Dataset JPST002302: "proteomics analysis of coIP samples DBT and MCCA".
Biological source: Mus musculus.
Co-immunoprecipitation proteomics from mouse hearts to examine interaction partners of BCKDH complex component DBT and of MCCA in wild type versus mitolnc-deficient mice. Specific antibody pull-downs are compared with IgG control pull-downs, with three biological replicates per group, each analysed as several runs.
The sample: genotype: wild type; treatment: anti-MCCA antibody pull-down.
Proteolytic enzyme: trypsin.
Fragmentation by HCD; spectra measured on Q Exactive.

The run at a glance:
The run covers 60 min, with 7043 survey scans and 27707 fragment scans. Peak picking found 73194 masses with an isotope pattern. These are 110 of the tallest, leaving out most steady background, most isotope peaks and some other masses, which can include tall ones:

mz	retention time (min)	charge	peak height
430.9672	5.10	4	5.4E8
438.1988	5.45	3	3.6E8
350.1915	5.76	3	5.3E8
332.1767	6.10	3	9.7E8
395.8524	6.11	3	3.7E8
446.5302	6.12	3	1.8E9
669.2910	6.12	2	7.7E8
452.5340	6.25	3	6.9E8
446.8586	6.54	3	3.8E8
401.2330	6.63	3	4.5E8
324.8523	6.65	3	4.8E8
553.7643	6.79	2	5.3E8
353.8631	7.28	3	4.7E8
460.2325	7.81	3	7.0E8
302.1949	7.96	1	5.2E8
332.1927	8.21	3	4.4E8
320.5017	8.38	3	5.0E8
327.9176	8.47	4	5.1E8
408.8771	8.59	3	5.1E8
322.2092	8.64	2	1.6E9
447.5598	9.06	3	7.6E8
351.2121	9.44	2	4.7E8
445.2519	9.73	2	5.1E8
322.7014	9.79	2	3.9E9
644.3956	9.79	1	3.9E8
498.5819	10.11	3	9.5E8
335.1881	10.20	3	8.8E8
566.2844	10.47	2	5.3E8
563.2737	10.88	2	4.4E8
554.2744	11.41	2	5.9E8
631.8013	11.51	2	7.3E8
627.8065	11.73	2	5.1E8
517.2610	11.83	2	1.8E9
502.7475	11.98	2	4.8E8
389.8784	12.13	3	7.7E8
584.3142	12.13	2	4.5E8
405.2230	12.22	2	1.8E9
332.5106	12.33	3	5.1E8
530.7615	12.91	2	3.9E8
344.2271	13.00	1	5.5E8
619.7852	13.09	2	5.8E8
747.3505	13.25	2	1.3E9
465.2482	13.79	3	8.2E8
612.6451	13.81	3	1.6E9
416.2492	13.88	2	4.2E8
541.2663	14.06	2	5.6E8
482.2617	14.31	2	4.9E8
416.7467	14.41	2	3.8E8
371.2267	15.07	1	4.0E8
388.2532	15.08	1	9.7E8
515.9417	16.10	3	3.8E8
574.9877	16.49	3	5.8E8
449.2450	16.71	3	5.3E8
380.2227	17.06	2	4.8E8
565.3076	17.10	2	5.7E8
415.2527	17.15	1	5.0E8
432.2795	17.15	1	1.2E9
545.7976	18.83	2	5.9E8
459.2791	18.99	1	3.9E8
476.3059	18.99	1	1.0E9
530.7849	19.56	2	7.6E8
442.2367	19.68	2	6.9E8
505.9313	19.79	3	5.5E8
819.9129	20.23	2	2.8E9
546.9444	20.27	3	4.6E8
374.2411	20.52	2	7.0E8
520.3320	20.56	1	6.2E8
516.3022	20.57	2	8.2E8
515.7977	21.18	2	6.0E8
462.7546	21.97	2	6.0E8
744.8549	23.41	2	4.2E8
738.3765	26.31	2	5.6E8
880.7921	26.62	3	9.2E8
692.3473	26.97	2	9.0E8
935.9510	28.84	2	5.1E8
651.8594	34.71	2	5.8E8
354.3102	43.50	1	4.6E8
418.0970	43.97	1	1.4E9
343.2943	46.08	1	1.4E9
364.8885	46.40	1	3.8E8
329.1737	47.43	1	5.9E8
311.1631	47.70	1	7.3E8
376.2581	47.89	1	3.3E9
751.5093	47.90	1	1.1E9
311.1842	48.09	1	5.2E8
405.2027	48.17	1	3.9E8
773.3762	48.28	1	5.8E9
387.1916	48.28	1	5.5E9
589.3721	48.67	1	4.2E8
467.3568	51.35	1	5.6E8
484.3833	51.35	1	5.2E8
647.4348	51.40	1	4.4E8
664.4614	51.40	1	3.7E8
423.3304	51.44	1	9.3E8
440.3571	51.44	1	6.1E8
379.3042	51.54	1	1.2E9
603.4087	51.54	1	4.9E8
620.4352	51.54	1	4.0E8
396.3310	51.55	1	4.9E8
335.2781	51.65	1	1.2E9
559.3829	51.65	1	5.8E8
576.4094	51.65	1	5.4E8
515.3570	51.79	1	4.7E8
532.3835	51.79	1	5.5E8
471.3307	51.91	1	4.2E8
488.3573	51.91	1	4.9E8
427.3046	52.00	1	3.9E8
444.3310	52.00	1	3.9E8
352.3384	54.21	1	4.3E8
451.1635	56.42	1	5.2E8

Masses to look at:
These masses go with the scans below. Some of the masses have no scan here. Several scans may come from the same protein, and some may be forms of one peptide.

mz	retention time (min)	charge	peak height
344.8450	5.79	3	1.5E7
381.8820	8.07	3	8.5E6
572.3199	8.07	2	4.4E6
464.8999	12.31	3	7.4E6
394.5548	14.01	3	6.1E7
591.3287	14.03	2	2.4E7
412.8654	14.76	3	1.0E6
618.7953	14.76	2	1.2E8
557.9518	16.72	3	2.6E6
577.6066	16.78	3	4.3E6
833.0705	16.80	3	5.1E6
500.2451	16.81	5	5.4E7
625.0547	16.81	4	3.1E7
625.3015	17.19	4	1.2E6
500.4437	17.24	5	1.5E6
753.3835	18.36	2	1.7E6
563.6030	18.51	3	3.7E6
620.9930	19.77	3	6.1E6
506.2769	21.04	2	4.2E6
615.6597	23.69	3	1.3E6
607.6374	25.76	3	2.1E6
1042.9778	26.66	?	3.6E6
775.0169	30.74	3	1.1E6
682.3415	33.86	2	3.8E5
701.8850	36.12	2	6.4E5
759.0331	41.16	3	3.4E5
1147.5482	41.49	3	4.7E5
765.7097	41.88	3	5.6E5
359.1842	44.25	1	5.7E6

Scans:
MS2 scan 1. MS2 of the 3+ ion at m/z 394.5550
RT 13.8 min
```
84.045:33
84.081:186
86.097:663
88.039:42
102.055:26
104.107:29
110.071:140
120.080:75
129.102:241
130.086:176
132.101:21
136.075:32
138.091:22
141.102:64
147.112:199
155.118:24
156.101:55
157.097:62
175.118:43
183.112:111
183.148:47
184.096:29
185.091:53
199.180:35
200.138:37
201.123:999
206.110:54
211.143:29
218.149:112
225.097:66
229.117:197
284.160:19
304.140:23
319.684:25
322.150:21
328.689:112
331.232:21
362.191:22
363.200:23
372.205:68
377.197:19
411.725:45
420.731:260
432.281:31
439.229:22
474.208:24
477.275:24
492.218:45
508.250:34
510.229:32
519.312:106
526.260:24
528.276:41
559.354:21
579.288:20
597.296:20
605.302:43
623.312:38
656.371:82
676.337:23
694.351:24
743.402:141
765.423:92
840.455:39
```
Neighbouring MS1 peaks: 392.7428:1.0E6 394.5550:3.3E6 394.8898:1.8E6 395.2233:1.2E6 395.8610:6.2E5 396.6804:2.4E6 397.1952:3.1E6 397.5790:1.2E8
Best match: DLLPSHSTIAK
Chance of being right: 99%
Ion assignments:
mz,ion
201.123,a2
86.097,imm. L/I
420.731,y8^2
129.102,y1-H2O
147.112,y1
229.117,b2
84.081,imm. K-NH3
130.086,y1-NH3
743.402,y7
110.071,imm. H
218.149,y2
328.689,y6^2
519.312,y5
656.371,y6
372.205,y7^2
225.097,int SH
157.097,int PS-CO
185.091,int PS
183.148,int LP-CO
411.725,y8-H2O^2
88.039,a1
840.455,y8
623.312,int PSHSTI
200.138,y2-H2O
510.229,int PSHST
432.281,y4
211.143,int LP
319.684,y6-H2O^2
477.275,y9^2
363.200,y7-H2O^2
304.140,int PSH-H2O
439.229,int HSTI
331.232,y3
322.150,int PSH

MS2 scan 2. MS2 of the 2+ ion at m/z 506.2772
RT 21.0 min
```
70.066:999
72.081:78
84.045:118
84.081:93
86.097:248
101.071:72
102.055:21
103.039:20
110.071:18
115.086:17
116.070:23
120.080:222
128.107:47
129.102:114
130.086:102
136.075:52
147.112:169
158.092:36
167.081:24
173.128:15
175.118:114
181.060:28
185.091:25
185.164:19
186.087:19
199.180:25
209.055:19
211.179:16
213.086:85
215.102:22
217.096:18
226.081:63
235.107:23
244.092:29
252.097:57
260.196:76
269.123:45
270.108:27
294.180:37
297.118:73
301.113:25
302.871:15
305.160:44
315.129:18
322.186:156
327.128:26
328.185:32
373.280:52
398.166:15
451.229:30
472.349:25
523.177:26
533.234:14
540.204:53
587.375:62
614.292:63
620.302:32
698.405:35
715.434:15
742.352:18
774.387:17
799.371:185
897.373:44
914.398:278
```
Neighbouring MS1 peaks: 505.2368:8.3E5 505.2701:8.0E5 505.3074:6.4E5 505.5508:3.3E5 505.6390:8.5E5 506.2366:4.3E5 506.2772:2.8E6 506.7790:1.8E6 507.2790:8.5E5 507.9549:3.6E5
Best match: (pyro)-QNAQDVLLK
Chance of being right: 99%
Ion assignments:
mz,ion
86.097,imm. L/I
147.112,y1
84.045,a1
129.102,y1-H2O
130.086,y1-NH3
84.081,imm. K-NH3
72.081,imm. V
260.196,y2
297.118,b3
101.071,imm. Q
226.081,b2
587.375,y5
540.204,b5
373.280,y3
269.123,a3
698.405,y6-NH3
328.185,int DVL
523.177,b5-NH3
472.349,y4
209.055,b2-NH3
315.129,int AQD
715.434,y6

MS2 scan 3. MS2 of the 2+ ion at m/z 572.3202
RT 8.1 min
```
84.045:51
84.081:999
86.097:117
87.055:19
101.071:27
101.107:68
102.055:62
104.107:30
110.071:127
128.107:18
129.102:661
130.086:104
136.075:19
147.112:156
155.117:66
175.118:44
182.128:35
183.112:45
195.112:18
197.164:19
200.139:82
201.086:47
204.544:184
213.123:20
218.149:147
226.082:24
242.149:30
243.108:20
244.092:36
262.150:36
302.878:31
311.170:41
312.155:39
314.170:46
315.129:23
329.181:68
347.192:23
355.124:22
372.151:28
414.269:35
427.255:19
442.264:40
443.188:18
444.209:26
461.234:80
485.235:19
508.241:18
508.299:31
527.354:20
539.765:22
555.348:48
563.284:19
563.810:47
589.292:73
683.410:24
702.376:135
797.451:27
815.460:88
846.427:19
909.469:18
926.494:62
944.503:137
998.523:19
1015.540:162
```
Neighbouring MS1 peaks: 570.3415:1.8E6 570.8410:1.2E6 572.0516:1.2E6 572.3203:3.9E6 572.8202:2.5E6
Best match: KAELLQNEAK
Chance of being right: 99%
Ion assignments:
mz,ion
84.081,imm. K-NH3
129.102,y1-H2O
1015.540,y9
147.112,y1
218.149,y2
944.503,y8
702.376,y6
86.097,imm. L/I
130.086,y1-NH3
815.460,y7
200.139,b2
461.234,y4
589.292,y5
329.181,b3
101.107,a1
926.494,b8
102.055,imm. E
84.045,imm. E-H2O
555.348,b5
563.810,p-NH3^2
314.170,int AEL
183.112,b2-NH3
311.170,b3-H2O
442.264,b4
312.155,b3-NH3
182.128,b2-H2O
414.269,a4
372.151,int QNE
101.071,imm. Q
797.451,b7
444.209,y4-NH3
683.410,b6
347.192,y3
315.129,int NEA
527.354,a5
87.055,imm. N
485.235,int LQNE
427.255,int AELL
909.469,b8-NH3
443.188,int QNEA

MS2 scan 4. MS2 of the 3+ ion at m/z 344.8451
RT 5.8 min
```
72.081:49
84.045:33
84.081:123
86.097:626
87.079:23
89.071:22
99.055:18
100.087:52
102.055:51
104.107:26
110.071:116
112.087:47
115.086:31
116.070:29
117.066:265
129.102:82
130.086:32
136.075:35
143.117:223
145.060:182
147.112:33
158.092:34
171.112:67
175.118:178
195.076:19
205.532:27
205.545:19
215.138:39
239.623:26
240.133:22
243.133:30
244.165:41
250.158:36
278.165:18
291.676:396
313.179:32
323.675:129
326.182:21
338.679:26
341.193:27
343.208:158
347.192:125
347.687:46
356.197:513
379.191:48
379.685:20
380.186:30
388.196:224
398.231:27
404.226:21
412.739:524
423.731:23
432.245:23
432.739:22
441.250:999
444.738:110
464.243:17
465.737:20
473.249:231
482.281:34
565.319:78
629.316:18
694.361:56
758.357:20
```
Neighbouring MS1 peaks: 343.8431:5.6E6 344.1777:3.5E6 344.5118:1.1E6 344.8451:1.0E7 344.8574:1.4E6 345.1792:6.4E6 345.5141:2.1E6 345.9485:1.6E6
Best match: SGLEM(ox)RPAR
Chance of being right: 99%
Ion assignments:
mz,ion
441.250,y8-CH4SO^2
86.097,imm. L/I
412.739,y7-CH4SO^2
356.197,y6-CH4SO^2
291.676,y5-CH4SO^2
117.066,a2
473.249,y8^2
388.196,y6^2
145.060,b2
175.118,y1
343.208,y3
323.675,y5^2
444.738,y7^2
102.055,imm. E
379.191,y6-H2O^2
112.087,imm. R-NH3
250.158,y4^2
482.281,y4-NH3
158.092,y1-NH3
84.045,imm. E-H2O
240.133,b3-H2O
326.182,y3-NH3
379.685,y6-NH3^2
758.357,y6-NH3
629.316,y5-NH3
464.243,y8-H2O^2

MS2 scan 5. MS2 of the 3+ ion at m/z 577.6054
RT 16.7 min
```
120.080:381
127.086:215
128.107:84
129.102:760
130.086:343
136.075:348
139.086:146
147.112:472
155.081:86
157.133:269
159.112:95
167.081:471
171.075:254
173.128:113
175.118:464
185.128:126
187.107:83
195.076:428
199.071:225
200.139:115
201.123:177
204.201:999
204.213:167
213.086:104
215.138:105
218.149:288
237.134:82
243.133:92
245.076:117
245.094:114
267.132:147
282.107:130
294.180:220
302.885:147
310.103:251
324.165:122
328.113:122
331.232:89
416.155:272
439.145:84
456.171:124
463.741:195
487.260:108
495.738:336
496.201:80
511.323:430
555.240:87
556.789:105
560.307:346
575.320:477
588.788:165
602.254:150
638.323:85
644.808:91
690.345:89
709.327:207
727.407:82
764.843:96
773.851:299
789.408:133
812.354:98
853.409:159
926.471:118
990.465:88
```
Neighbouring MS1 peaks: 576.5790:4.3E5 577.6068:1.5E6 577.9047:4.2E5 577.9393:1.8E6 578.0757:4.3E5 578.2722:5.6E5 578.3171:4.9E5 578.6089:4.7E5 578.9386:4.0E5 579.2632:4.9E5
Best match: (+26)-QGDEVSVHYDPM(ox)IAK
Chance of being right: 65%
Competing matches: (+26)-QGDEVSVHYDP(ox)MIAK [15%]; none of these [20%]
Ion assignments under the best match:
mz,ion
129.102,y1-H2O
575.320,y5
147.112,y1
511.323,y5-CH4SO
195.076,b2-NH3
136.075,imm. Y
130.086,y1-NH3
495.738,y8^2
218.149,y2
416.155,int HYD
310.103,b3-NH3
127.086,a1
463.741,y8-CH4SO^2
201.123,y2-NH3
588.788,y10^2
853.409,y7
789.408,y7-CH4SO
456.171,b4
324.165,int SVH
926.471,y8-CH4SO
200.139,y2-H2O
556.789,y10-CH4SO^2
690.345,y6
331.232,y3
990.465,y8
555.240,b5
155.081,b1
638.323,y11^2
439.145,b4-NH3

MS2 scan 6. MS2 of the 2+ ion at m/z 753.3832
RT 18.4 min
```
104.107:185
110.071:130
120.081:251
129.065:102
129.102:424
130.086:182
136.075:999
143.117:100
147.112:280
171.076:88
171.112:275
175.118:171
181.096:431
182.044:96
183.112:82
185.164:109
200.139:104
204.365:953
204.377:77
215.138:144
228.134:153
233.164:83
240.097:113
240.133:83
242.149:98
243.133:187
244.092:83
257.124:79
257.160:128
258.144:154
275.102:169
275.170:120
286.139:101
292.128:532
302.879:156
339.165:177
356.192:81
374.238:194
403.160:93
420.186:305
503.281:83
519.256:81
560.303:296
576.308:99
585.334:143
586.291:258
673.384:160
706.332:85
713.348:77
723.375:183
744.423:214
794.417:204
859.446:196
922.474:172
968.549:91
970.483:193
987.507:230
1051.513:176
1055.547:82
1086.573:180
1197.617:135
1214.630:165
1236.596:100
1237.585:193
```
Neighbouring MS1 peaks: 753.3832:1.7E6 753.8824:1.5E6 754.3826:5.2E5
Best match: YQQVQDALGEVQK
Chance of being right: 99%
Ion assignments:
mz,ion
136.075,imm. Y
292.128,b2
129.102,y1-H2O
420.186,b3
560.303,y5
147.112,y1
171.112,int LG
987.507,y9
744.423,y7
859.446,y8
374.238,y3
970.483,y9-NH3
130.086,y1-NH3
1086.573,y10
275.102,b2-NH3
1214.630,y11
673.384,y6
258.144,y2-NH3
228.134,int QV
1197.617,y11-NH3
257.160,y2-H2O
275.170,y2
200.139,int QV-CO
286.139,int GEV
143.117,int LG-CO
242.149,int ALG
403.160,b3-NH3
244.092,int QD
503.281,y4
356.192,int QQV
519.256,b4
257.124,int QQ

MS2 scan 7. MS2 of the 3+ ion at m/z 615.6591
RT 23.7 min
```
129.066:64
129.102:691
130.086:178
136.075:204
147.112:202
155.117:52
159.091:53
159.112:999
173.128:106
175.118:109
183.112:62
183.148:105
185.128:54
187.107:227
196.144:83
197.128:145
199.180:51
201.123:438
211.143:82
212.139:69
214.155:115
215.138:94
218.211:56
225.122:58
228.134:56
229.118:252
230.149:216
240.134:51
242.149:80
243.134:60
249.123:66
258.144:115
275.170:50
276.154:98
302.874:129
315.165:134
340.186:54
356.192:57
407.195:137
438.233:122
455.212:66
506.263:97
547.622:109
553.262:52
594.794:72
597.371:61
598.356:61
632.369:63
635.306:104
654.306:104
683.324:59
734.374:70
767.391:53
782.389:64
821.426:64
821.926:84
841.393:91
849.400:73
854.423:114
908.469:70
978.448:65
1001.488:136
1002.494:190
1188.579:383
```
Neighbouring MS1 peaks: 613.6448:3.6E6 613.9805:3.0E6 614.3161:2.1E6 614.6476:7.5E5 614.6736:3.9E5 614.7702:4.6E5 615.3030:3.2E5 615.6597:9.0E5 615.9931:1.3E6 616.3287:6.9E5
Best match: SVQITKPLEDVEVMEK
Chance of being right: 99%
Ion assignments:
mz,ion
159.112,a2
129.102,y1-H2O
1188.579,y10
187.107,b2
147.112,y1
130.086,y1-NH3
407.195,y3
315.165,b3
258.144,y2-H2O
635.306,y5
276.154,y2
506.263,y4
821.926,y14-NH3^2 isotope
849.400,y7
594.794,y10^2
734.374,y6
455.212,int PLED
978.448,y8
821.426,y14-NH3^2
683.324,int PLEDVE
340.186,int PLE

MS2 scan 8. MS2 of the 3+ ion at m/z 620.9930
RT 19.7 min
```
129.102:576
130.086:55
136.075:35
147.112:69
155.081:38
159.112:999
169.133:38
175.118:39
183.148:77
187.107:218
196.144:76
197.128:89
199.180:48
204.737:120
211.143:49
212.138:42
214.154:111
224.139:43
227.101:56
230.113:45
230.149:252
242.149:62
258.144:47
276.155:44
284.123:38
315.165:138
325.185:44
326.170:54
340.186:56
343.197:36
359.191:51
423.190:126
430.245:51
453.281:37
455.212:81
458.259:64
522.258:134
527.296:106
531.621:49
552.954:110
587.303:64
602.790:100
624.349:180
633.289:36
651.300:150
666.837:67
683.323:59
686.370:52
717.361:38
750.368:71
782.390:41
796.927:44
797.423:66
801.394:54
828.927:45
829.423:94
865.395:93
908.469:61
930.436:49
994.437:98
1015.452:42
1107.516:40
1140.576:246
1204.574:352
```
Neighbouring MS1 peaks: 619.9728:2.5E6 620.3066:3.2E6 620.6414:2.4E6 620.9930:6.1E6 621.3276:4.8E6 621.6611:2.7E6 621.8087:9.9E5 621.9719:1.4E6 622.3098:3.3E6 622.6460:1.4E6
Against scan 7, the neutral mass is about 16.00 Da heavier. Recurring here: scan 7's b2, b3, y1 and y2. Moved by the same mass: that scan's y3 to 423.190, y4 to 522.258, y5 to 651.300, y6 to 750.368, y7 to 865.395.
Best match: SVQITKPLEDVEVM(ox)EK
Chance of being right: 99%
Ion assignments:
mz,ion
159.112,a2
129.102,y1-H2O
1204.574,y10
230.149,int TK
1140.576,y10-CH4SO
187.107,b2
651.300,y5
315.165,b3
522.258,y4
423.190,y3
214.154,int QI-CO
602.790,y10^2
994.437,y8
829.423,y14-NH3^2
865.395,y7
455.212,int PLED
183.148,int PL-CO
750.368,y6
147.112,y1
666.837,y11^2
458.259,y4-CH4SO
587.303,y5-CH4SO
242.149,int QI
683.323,int PLEDVE
340.186,int PLE
130.086,y1-NH3
801.394,y7-CH4SO
686.370,y6-CH4SO
359.191,y3-CH4SO
211.143,int PL
930.436,y8-CH4SO
258.144,y2-H2O
828.927,y14-H2O^2
276.155,y2
325.185,int QIT-H2O
212.138,int TK-H2O
1107.516,y9
717.361,y12^2
633.289,y5-H2O
343.197,int QIT

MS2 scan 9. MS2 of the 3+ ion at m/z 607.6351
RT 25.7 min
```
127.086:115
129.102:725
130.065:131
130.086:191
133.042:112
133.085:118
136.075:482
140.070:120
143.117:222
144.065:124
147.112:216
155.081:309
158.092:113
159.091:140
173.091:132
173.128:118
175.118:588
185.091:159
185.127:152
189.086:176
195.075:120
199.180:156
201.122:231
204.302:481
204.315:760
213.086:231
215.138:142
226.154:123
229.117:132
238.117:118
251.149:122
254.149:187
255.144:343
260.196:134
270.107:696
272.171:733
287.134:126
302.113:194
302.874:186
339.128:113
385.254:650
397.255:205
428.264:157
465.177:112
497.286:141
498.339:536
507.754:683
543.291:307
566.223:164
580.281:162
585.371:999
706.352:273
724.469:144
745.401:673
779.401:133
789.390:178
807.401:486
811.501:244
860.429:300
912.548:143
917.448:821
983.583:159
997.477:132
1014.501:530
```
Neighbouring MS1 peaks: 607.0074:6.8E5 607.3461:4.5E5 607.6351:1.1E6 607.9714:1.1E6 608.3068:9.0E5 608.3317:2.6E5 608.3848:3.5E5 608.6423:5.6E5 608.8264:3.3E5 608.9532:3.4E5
Best match: KIWDYTPGDC(cam)SILPR
Chance of being right: 99%
Ion assignments:
mz,ion
585.371,y5
917.448,y8
272.171,y2
270.107,int PGD
507.754,y9^2
745.401,y6
385.254,y3
175.118,y1
498.339,y4
1014.501,y9
807.401,b6
136.075,imm. Y
255.144,y2-NH3
155.081,int PG
543.291,b4
860.429,y7
706.352,b5
201.122,int SI
302.113,int WD
789.390,b6-H2O
566.223,int WDYT
428.264,b3
159.091,imm. W
779.401,a6
997.477,y9-NH3
173.128,int SI-CO
127.086,int PG-CO
158.092,y1-NH3
465.177,int WDY
133.042,imm. C(cam)

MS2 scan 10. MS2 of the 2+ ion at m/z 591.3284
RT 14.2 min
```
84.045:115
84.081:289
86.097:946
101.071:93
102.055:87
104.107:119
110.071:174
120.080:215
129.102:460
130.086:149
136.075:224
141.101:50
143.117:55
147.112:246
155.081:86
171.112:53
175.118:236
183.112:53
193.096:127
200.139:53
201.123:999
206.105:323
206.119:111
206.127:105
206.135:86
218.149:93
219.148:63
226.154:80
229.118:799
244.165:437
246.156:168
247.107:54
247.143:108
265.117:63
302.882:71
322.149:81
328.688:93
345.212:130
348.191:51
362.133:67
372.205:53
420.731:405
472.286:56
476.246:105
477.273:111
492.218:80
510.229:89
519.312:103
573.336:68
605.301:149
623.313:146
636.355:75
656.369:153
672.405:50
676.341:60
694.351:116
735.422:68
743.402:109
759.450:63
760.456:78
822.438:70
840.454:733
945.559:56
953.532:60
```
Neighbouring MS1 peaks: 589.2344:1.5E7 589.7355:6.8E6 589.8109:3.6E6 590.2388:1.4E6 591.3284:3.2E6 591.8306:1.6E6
The same neutral mass as scan 1, in a different charge state and at about the same time. Recurring here: that scan's y5, y6, y6^2, y7, y7^2, y8, y8^2 and y9^2.
Best match: DLLPSHSTIAK
Chance of being right: 99%
Ion assignments:
mz,ion
201.123,a2
86.097,imm. L/I
229.118,b2
840.454,y8
129.102,y1-H2O
420.731,y8^2
84.081,imm. K-NH3
147.112,y1
110.071,imm. H
656.369,y6
130.086,y1-NH3
623.313,int PSHSTI
477.273,y9^2
743.402,y7
519.312,y5
218.149,y2
328.688,y6^2
510.229,int PSHST
322.149,int PSH
822.438,y8-H2O
953.532,y9
200.139,y2-H2O
372.205,y7^2

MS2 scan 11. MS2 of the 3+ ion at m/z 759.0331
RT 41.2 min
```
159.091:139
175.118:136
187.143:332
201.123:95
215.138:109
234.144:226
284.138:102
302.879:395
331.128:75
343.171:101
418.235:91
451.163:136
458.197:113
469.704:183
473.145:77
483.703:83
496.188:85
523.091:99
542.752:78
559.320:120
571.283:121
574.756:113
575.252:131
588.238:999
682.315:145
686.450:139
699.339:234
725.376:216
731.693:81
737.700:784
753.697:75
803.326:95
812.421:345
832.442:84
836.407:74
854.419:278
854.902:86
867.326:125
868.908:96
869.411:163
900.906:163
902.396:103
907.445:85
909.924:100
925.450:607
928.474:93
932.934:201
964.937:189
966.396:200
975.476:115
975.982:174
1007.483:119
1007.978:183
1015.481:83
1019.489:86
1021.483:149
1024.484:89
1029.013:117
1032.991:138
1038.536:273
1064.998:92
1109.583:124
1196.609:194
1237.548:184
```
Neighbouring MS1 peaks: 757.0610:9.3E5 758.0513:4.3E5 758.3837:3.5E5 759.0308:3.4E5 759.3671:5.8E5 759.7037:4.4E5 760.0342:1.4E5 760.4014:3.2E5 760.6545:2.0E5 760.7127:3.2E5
Best match: AM(ox)DFDRDVLSALAEVEQLSK, carrying a sodium ion in place of a proton (+21.982 Da) at an undetermined site
Chance of being right: 90%
Ion assignments:
mz,ion
737.700,p-CH4SO^3
925.450,y8
854.419,y7
1038.536,y9
234.144,y2
725.376,y6
966.396,b8
1196.609,y11
964.937,b17^2
1237.548,b11
900.906,b16^2
1021.483,b18^2
575.252,b10-NH3^2
867.326,b7
1109.583,y10
1029.013,y18^2
574.756,b10-H2O^2
902.396,b8-CH4SO
803.326,b7-CH4SO
1064.998,b19^2
907.445,y8-H2O
483.703,b8^2
1015.481,b9-CH4SO
836.407,y7-H2O

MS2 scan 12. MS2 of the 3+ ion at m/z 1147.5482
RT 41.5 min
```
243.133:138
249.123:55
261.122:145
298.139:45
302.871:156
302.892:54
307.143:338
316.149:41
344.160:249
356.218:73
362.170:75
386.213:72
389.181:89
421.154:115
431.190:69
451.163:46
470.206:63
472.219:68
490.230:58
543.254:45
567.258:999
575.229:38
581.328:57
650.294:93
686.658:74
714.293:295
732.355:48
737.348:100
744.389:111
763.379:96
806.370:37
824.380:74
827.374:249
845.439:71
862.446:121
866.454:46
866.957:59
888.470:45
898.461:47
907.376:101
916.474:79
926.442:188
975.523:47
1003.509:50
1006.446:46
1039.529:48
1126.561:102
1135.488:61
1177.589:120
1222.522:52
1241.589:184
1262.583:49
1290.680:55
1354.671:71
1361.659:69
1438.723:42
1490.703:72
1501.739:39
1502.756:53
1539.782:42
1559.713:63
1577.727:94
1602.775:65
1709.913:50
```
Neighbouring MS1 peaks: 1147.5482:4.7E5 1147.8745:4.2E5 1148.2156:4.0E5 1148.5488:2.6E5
Best match: LELPQYTASGSDVESPYTFIDSLVLM(ox)PYC(cam)K as its M+1 isotope
Chance of being right: 99%
Ion assignments:
mz,ion
567.258,y4
307.143,y2
714.293,y5
344.160,int PYT-H2O
827.374,y6
926.442,y7
1241.589,y10
261.122,int PY
243.133,b2
862.446,y7-CH4SO
1177.589,y10-CH4SO
421.154,int PYC(cam)
744.389,b6
1126.561,y9
737.348,int PYTFID
763.379,y6-CH4SO
1577.727,b15
650.294,y5-CH4SO
389.181,int PQY
916.474,b8
362.170,int PYT
356.218,b3
1490.703,b14
845.439,b7
1354.671,y11
1361.659,b13
1602.775,y13
1559.713,b15-H2O
470.206,y3
490.230,int PQYT
581.328,b5
249.123,int TF
1290.680,y11-CH4SO
1003.509,b9
1262.583,b12
1039.529,y8
898.461,b8-H2O
298.139,int VES-H2O
316.149,int VES
1501.739,y12

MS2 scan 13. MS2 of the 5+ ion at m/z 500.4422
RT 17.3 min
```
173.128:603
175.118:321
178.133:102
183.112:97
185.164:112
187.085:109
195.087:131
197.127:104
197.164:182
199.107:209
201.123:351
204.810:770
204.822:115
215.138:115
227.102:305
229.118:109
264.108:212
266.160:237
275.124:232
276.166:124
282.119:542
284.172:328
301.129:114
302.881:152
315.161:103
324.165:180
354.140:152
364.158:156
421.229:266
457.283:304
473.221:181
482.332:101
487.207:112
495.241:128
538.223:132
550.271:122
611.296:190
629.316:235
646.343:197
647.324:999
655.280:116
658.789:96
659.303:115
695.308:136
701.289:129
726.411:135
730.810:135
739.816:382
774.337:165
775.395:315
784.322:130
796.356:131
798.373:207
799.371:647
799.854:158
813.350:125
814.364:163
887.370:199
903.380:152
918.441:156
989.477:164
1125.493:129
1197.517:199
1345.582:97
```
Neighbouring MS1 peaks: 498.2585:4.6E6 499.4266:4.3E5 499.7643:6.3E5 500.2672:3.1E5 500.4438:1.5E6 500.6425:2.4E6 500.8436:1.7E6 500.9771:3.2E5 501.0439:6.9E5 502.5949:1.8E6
Best match: LSGHPEFEAGNVHTDFIPQ(deam)HHK
Chance of being right: 90%
Ion assignments:
mz,ion
647.324,y5
173.128,a2
282.119,int SGH
201.123,b2
284.172,y2
421.229,y3
266.160,y2-H2O
264.108,int SGH-H2O
324.165,y5^2
364.158,int HPE
354.140,int HTD
796.356,b15^2
550.271,y4
183.112,b2-H2O

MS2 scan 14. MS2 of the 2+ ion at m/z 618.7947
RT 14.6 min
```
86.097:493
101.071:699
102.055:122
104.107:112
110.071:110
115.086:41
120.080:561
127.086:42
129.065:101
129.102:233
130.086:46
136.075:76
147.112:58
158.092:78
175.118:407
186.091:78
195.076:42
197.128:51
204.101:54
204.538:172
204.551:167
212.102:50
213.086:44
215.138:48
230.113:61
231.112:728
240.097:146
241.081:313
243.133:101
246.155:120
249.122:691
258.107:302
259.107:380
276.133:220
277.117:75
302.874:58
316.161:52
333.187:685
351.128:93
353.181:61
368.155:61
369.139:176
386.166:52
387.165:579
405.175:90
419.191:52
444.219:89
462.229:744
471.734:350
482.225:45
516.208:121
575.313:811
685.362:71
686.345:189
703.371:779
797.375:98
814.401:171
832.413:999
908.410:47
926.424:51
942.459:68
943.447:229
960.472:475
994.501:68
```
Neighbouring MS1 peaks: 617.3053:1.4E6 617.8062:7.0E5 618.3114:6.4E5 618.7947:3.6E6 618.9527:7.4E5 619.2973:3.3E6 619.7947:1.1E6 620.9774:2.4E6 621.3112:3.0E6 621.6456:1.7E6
Best match: EFQEQLESAR
Chance of being right: 99%
Ion assignments:
mz,ion
832.413,y7
575.313,y5
703.371,y6
462.229,y4
101.071,imm. Q
249.122,a2
333.187,y3
387.165,b3-H2O
120.080,imm. F
86.097,imm. L/I
960.472,y8
175.118,y1
259.107,b2-H2O
471.734,y8-H2O^2
258.107,int QE
943.447,y8-NH3
276.133,int FQ
686.345,y6-NH3
814.401,y7-H2O
240.097,int QE-H2O
102.055,a1
516.208,b4-H2O
246.155,y2
243.133,int LE
405.175,b3
444.219,y4-H2O
158.092,y1-NH3
277.117,b2
685.362,y6-H2O
942.459,y8-H2O
368.155,int QEQ-H2O
230.113,int QE-CO
316.161,y3-NH3
386.166,int QEQ
215.138,int LE-CO

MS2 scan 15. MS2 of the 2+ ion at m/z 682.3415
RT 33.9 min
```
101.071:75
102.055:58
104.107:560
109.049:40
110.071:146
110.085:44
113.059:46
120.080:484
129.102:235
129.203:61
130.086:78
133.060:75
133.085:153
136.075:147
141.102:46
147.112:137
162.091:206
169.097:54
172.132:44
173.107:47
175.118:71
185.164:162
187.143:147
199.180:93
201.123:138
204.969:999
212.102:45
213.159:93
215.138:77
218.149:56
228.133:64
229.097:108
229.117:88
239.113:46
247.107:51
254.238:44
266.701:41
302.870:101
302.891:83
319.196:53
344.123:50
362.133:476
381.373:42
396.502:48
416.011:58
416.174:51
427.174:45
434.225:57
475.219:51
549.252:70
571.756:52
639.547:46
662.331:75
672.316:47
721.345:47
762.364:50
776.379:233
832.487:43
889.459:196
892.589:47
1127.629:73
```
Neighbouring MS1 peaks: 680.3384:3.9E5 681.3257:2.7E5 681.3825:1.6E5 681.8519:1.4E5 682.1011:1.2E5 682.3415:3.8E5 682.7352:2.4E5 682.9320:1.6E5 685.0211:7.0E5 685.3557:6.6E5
Best match: (ac)-FGDLLNIDDTAK
Chance of being right: 85%
Competing matches: none of these [15%]
Ion assignments:
mz,ion
120.080,imm. F
362.133,b3
129.102,y1-H2O
776.379,y7
162.091,a1
889.459,y8
201.123,y2-NH3
147.112,y1
229.097,b2-H2O
130.086,y1-NH3
662.331,y6
549.252,y5
434.225,y4
218.149,y2
319.196,y3
475.219,b4
247.107,b2
344.123,b3-H2O

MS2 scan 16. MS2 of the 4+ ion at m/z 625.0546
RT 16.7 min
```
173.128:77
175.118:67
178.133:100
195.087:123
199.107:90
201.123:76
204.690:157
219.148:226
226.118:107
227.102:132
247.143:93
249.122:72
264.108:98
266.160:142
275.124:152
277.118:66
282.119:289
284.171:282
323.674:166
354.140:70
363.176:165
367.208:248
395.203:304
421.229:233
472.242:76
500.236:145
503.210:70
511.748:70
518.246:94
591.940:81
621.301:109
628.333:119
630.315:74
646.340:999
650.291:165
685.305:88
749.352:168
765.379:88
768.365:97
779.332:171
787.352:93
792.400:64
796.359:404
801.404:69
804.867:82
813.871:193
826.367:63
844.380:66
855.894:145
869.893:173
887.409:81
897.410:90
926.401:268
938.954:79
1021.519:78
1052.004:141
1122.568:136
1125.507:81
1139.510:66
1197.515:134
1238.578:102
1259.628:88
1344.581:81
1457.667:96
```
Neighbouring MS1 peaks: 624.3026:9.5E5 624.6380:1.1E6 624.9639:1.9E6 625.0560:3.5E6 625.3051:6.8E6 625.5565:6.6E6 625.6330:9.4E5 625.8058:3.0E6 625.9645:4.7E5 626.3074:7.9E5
Against scan 13, the neutral mass is about 0.99 Da lighter. Recurring here: scan 13's b2, b15^2, y2 and y3. Moved by the same mass, divided by the ion's charge: scan 13's y5 to 646.340, y5^2 to 323.674.
Best match: LSGHPEFEAGNVHTDFIPQHHK
Chance of being right: 99%
Ion assignments:
mz,ion
646.340,y5
796.359,b15^2
395.203,b4
282.119,int SGH
284.171,y2
367.208,a4
421.229,y3
869.893,b16^2
323.674,y5^2
363.176,int PQH
275.124,int HH
500.236,int PQHH
266.160,y2-H2O
1052.004,y18^2
1122.568,y9
227.102,int PE
195.087,int GH
621.301,b6
226.118,int PQ
1238.578,b12
264.108,int SGH-H2O
768.365,b7
787.352,b15-H2O^2
897.410,b8
199.107,int PE-CO
765.379,y13^2
1259.628,y10
938.954,y16^2
1021.519,y8
173.128,a2
201.123,b2
630.315,y10^2
249.122,int EF-CO
503.210,int PEFE
354.140,int HTD
1139.510,b11
277.118,int EF

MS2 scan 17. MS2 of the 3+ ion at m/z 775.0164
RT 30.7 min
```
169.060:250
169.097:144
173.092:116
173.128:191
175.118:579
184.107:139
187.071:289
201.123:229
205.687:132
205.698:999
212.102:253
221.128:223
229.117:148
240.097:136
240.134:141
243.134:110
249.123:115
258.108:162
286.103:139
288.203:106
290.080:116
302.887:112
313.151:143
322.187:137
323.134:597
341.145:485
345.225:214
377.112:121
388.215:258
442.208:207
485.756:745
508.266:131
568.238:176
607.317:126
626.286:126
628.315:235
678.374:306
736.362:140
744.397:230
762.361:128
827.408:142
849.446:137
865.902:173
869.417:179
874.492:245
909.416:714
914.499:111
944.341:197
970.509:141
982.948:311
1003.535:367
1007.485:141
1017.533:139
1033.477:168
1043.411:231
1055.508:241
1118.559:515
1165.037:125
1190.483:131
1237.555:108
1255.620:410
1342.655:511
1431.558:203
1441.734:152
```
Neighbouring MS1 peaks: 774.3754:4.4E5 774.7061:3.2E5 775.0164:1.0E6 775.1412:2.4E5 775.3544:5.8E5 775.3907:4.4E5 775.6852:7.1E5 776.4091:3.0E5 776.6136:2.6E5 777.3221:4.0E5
Best match: EGATFSC(cam)EVSHDEVPGLWFR
Chance of being right: 99%
Ion assignments:
mz,ion
909.416,y15^2
175.118,y1
1118.559,y9
1342.655,y11
341.145,b4-H2O
1255.620,y10
1003.535,y8
982.948,y16^2
678.374,y5
187.071,b2
388.215,y6^2
169.060,b2-H2O
874.492,y7
628.315,y10^2
201.123,int EV-CO
221.128,int TF-CO
1431.558,b13-H2O
865.902,y14^2
1033.477,y17^2
258.108,b3
1441.734,y12
229.117,int EV
322.187,y2
240.097,b3-H2O
508.266,y3
377.112,int SC(cam)E
173.092,int AT
290.080,int C(cam)E
249.123,int TF

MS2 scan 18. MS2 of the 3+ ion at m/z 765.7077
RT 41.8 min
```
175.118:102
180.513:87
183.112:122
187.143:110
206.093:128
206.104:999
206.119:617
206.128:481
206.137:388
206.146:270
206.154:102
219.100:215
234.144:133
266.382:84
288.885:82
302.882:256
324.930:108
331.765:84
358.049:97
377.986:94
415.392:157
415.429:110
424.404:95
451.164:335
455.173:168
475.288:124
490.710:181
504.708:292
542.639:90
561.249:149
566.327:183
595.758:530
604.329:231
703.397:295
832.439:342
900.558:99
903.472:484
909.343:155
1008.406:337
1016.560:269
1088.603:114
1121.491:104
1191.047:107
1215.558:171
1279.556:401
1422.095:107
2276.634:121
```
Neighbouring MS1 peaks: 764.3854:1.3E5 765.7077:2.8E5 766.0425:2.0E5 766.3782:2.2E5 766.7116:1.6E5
Best match: (ac)-AM(ox)DFDRDVLSALAEVEQLSK
Chance of being right: 75%
Competing matches: none of these [25%]
Ion assignments:
mz,ion
595.758,b10-H2O^2
903.472,y8
1279.556,b11
832.439,y7
1008.406,b8
703.397,y6
504.708,b8^2
1016.560,y9
604.329,y5
1215.558,b11-CH4SO
455.173,b7^2
909.343,b7
561.249,b9^2
234.144,y2
475.288,y4
1121.491,b9

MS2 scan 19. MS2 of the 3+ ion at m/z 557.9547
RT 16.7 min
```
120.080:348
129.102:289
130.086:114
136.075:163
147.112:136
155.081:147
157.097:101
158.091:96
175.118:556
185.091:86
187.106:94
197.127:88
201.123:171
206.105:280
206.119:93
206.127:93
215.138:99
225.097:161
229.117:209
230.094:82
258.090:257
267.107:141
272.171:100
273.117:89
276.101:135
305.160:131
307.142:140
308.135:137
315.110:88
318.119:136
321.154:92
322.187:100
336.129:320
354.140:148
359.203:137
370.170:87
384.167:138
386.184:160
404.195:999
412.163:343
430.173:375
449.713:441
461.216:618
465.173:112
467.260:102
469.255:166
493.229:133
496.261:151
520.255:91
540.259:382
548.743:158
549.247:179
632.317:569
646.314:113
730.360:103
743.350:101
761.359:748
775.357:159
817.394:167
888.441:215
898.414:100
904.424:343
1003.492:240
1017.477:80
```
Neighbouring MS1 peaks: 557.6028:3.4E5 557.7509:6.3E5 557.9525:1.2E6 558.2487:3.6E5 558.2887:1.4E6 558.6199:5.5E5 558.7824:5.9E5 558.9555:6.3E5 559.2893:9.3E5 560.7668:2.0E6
Best match: IPSGQSVVSSSFHSPR
Chance of being right: 99%
Ion assignments:
mz,ion
175.118,y1
120.080,imm. F
904.424,y8
1003.492,y9
817.394,y7
496.261,y4
359.203,y3
730.360,y6
272.171,y2
158.091,y1-NH3
520.255,y15^3
Probable co-eluting peptide: ESHEYFFR, 2+, precursor 557.75. Ions: y2 322.187, b3 354.140, y3 469.255, y4 632.317, y5 761.359, y6 898.414

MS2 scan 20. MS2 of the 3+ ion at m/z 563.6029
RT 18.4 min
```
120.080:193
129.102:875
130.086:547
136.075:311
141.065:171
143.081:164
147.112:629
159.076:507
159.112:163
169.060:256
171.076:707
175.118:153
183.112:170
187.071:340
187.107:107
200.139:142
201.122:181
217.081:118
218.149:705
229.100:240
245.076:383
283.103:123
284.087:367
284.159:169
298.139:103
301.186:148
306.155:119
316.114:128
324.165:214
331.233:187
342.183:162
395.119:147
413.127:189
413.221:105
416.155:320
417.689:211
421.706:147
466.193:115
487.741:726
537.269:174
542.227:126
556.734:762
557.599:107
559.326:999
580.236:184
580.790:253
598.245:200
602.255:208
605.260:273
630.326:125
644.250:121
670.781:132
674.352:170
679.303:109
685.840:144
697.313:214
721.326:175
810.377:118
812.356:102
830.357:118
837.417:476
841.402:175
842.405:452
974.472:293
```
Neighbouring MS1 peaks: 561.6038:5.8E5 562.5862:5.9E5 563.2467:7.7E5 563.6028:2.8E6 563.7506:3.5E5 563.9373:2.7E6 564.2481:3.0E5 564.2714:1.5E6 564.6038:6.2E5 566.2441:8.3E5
Best match: QGDEVSVHYDPMIAK
Chance of being right: 99%
Ion assignments:
mz,ion
559.326,y5
129.102,y1-H2O
556.734,b10-H2O^2
487.741,y8^2
218.149,y2
147.112,y1
130.086,y1-NH3
837.417,y7
245.076,int DE
284.087,b3-NH3
416.155,int HYD
136.075,imm. Y
974.472,y8
605.260,b11-H2O^2
169.060,b2-NH3
580.790,y10^2
229.100,int PM
697.313,b7-H2O
324.165,int SVH
417.689,b8-H2O^2
598.245,b6-H2O
413.127,b4-NH3
331.233,y3
201.122,y2-NH3
537.269,y9^2
674.352,y6
159.112,int VS-CO
342.183,int PMI
685.840,y12-H2O^2
200.139,y2-H2O
670.781,b12-H2O^2
630.326,y11^2
283.103,b3-H2O
306.155,int SVH-H2O
217.081,int DE-CO
187.107,int VS
557.599,p-H2O^3
413.221,int PMIA

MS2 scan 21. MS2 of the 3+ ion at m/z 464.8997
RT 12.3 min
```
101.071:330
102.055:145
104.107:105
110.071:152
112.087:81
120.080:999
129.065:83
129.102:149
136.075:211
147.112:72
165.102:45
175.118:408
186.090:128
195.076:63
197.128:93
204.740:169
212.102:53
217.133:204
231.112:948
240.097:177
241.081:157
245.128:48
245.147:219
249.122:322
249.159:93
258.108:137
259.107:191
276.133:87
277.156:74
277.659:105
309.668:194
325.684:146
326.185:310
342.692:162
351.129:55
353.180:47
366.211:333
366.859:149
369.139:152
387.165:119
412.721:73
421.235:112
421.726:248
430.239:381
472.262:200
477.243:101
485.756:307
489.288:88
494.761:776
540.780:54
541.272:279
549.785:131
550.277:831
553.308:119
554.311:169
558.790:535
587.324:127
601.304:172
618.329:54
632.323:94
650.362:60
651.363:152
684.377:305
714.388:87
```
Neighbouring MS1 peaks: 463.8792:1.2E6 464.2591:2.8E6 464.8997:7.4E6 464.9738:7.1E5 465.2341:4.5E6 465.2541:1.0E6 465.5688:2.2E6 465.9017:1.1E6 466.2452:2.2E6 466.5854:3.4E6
Compared with scan 14, the neutral mass is about 156.10 Da heavier. The peaks in common include scan 14's y1. Shifted by that mass: scan 14's y3 to 489.288 (y4 here), y4 to 618.329 (y5 here).
Best match: EFQEQLESARR
Chance of being right: 99%
Ion assignments:
mz,ion
120.080,imm. F
550.277,y9-NH3^2
494.761,y8^2
558.790,y9^2
175.118,y1
430.239,y7^2
366.211,y6^2
101.071,imm. Q
249.122,a2
485.756,y8-H2O^2
421.726,y7-NH3^2
245.147,y4^2
472.262,y4-NH3
309.668,y5^2
259.107,b2-H2O
240.097,int QE-H2O
601.304,y5-NH3
102.055,a1
258.108,int QE
549.785,y9-H2O^2
387.165,b3-H2O
421.235,y7-H2O^2
632.323,y10^2
489.288,y4
276.133,int FQ
714.388,y6-NH3
112.087,imm. R-NH3
618.329,y5

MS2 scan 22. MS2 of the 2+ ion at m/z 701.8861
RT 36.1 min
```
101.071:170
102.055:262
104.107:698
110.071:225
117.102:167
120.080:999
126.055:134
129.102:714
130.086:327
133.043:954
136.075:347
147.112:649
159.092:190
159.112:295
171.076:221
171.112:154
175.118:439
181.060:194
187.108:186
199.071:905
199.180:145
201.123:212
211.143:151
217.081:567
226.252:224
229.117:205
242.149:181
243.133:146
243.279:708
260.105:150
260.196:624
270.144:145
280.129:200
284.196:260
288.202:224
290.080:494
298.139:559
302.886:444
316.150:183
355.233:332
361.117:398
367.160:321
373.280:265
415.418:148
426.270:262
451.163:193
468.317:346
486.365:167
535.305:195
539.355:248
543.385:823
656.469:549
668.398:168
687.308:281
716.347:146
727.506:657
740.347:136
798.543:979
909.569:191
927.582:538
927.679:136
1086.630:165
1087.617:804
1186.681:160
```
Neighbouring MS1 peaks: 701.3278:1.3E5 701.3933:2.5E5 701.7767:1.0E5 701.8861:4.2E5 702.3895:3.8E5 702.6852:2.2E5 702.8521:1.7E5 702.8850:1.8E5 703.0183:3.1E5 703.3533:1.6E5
Best match: ESVC(cam)Q(deam)AALGLILK
Chance of being right: 99%
Ion assignments:
mz,ion
798.543,y8
133.043,imm. C(cam)
199.071,b2-H2O
543.385,y5
1087.617,y10
129.102,y1-H2O
727.506,y7
147.112,y1
260.196,y2
217.081,b2
298.139,b3-H2O
656.469,y6
927.582,y9
361.117,int C(cam)Q(deam)A
355.233,int ALGL
130.086,y1-NH3
373.280,y3
102.055,a1
284.196,int LGL
316.150,b3
242.149,int ALG
486.365,y4
1186.681,y11

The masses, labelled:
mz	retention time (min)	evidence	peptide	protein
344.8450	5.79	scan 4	SGLEM(ox)RPAR	Sorbs1
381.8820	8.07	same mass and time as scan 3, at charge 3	KAELLQNEAK	Lamb1
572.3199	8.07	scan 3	KAELLQNEAK	Lamb1
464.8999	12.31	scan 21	EFQEQLESARR	Mccc1
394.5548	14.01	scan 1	DLLPSHSTIAK	Mccc1
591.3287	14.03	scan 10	DLLPSHSTIAK	Mccc1
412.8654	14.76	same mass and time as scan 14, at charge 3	EFQEQLESAR	Mccc1
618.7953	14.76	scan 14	EFQEQLESAR	Mccc1
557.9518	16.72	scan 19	IPSGQSVVSSSFHSPR	Myo18b
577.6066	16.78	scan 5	(+26)-QGDEVSVHYDPM(ox)IAK (site uncertain)	Mccc1
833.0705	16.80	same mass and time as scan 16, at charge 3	LSGHPEFEAGNVHTDFIPQHHK	Mccc1
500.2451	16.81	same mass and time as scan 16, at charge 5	LSGHPEFEAGNVHTDFIPQHHK	Mccc1
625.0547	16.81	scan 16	LSGHPEFEAGNVHTDFIPQHHK	Mccc1
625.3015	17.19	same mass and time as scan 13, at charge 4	LSGHPEFEAGNVHTDFIPQ(deam)HHK	Mccc1
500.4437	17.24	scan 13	LSGHPEFEAGNVHTDFIPQ(deam)HHK	Mccc1
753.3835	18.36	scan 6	YQQVQDALGEVQK	Myo18b
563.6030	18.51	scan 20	QGDEVSVHYDPMIAK	Mccc1
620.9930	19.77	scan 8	SVQITKPLEDVEVM(ox)EK	Obscn
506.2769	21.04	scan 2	(pyro)-QNAQDVLLK	Lamb1
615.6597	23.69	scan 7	SVQITKPLEDVEVMEK	Obscn
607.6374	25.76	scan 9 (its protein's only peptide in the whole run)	KIWDYTPGDC(cam)SILPR	Sorbs1 (rests on one peptide)
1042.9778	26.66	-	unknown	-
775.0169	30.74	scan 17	EGATFSC(cam)EVSHDEVPGLWFR	Obscn
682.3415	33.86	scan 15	(ac)-FGDLLNIDDTAK	Sorbs1
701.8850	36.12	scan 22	ESVC(cam)Q(deam)AALGLILK	Mccc1
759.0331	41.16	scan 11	AM(ox)DFDRDVLSALAEVEQLSK plus a sodium ion in place of a proton (+21.982 Da), site not determined	Lamb1
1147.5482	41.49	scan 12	LELPQYTASGSDVESPYTFIDSLVLM(ox)PYC(cam)K as its M+1 isotope	Lamb1
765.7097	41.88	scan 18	(ac)-AM(ox)DFDRDVLSALAEVEQLSK (uncertain)	Lamb1, if the peptide is right
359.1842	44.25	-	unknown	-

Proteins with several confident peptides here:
- Scans 1, 5, 10, 13, 14, 16, 20, 21 and 22: 6 peptides of Methylcrotonoyl-CoA carboxylase subunit alpha, mitochondrial (Mccc1, Q99MR8). These scans cover residues 219-229, 418-432 and 469-514 of its 717 residues.
- Scans 2, 3, 11 and 12: 4 peptides of Laminin subunit beta-1 (Lamb1, P02469). These scans cover residues 682-711, 1444-1463, 1477-1485 and 1718-1727 of its 1786 residues. Scan 18 may belong here too.
- Scans 4 and 15: 2 peptides of Sorbin and SH3 domain-containing protein 1 (Sorbs1, Q62417). These scans cover residues 1033-1044 and 1047-1055 of its 1290 residues.
- Scans 6 and 19: 2 peptides of Myosin XVIIIb (Myo18b, E9PV66). These scans cover residues 1521-1533 and 2182-2197 of its 2605 residues.
- Scans 7, 8 and 17: 2 peptides of non-specific serine/threonine protein kinase (Obscn, J9JIB2). These scans cover residues 48-83 of its 849 residues.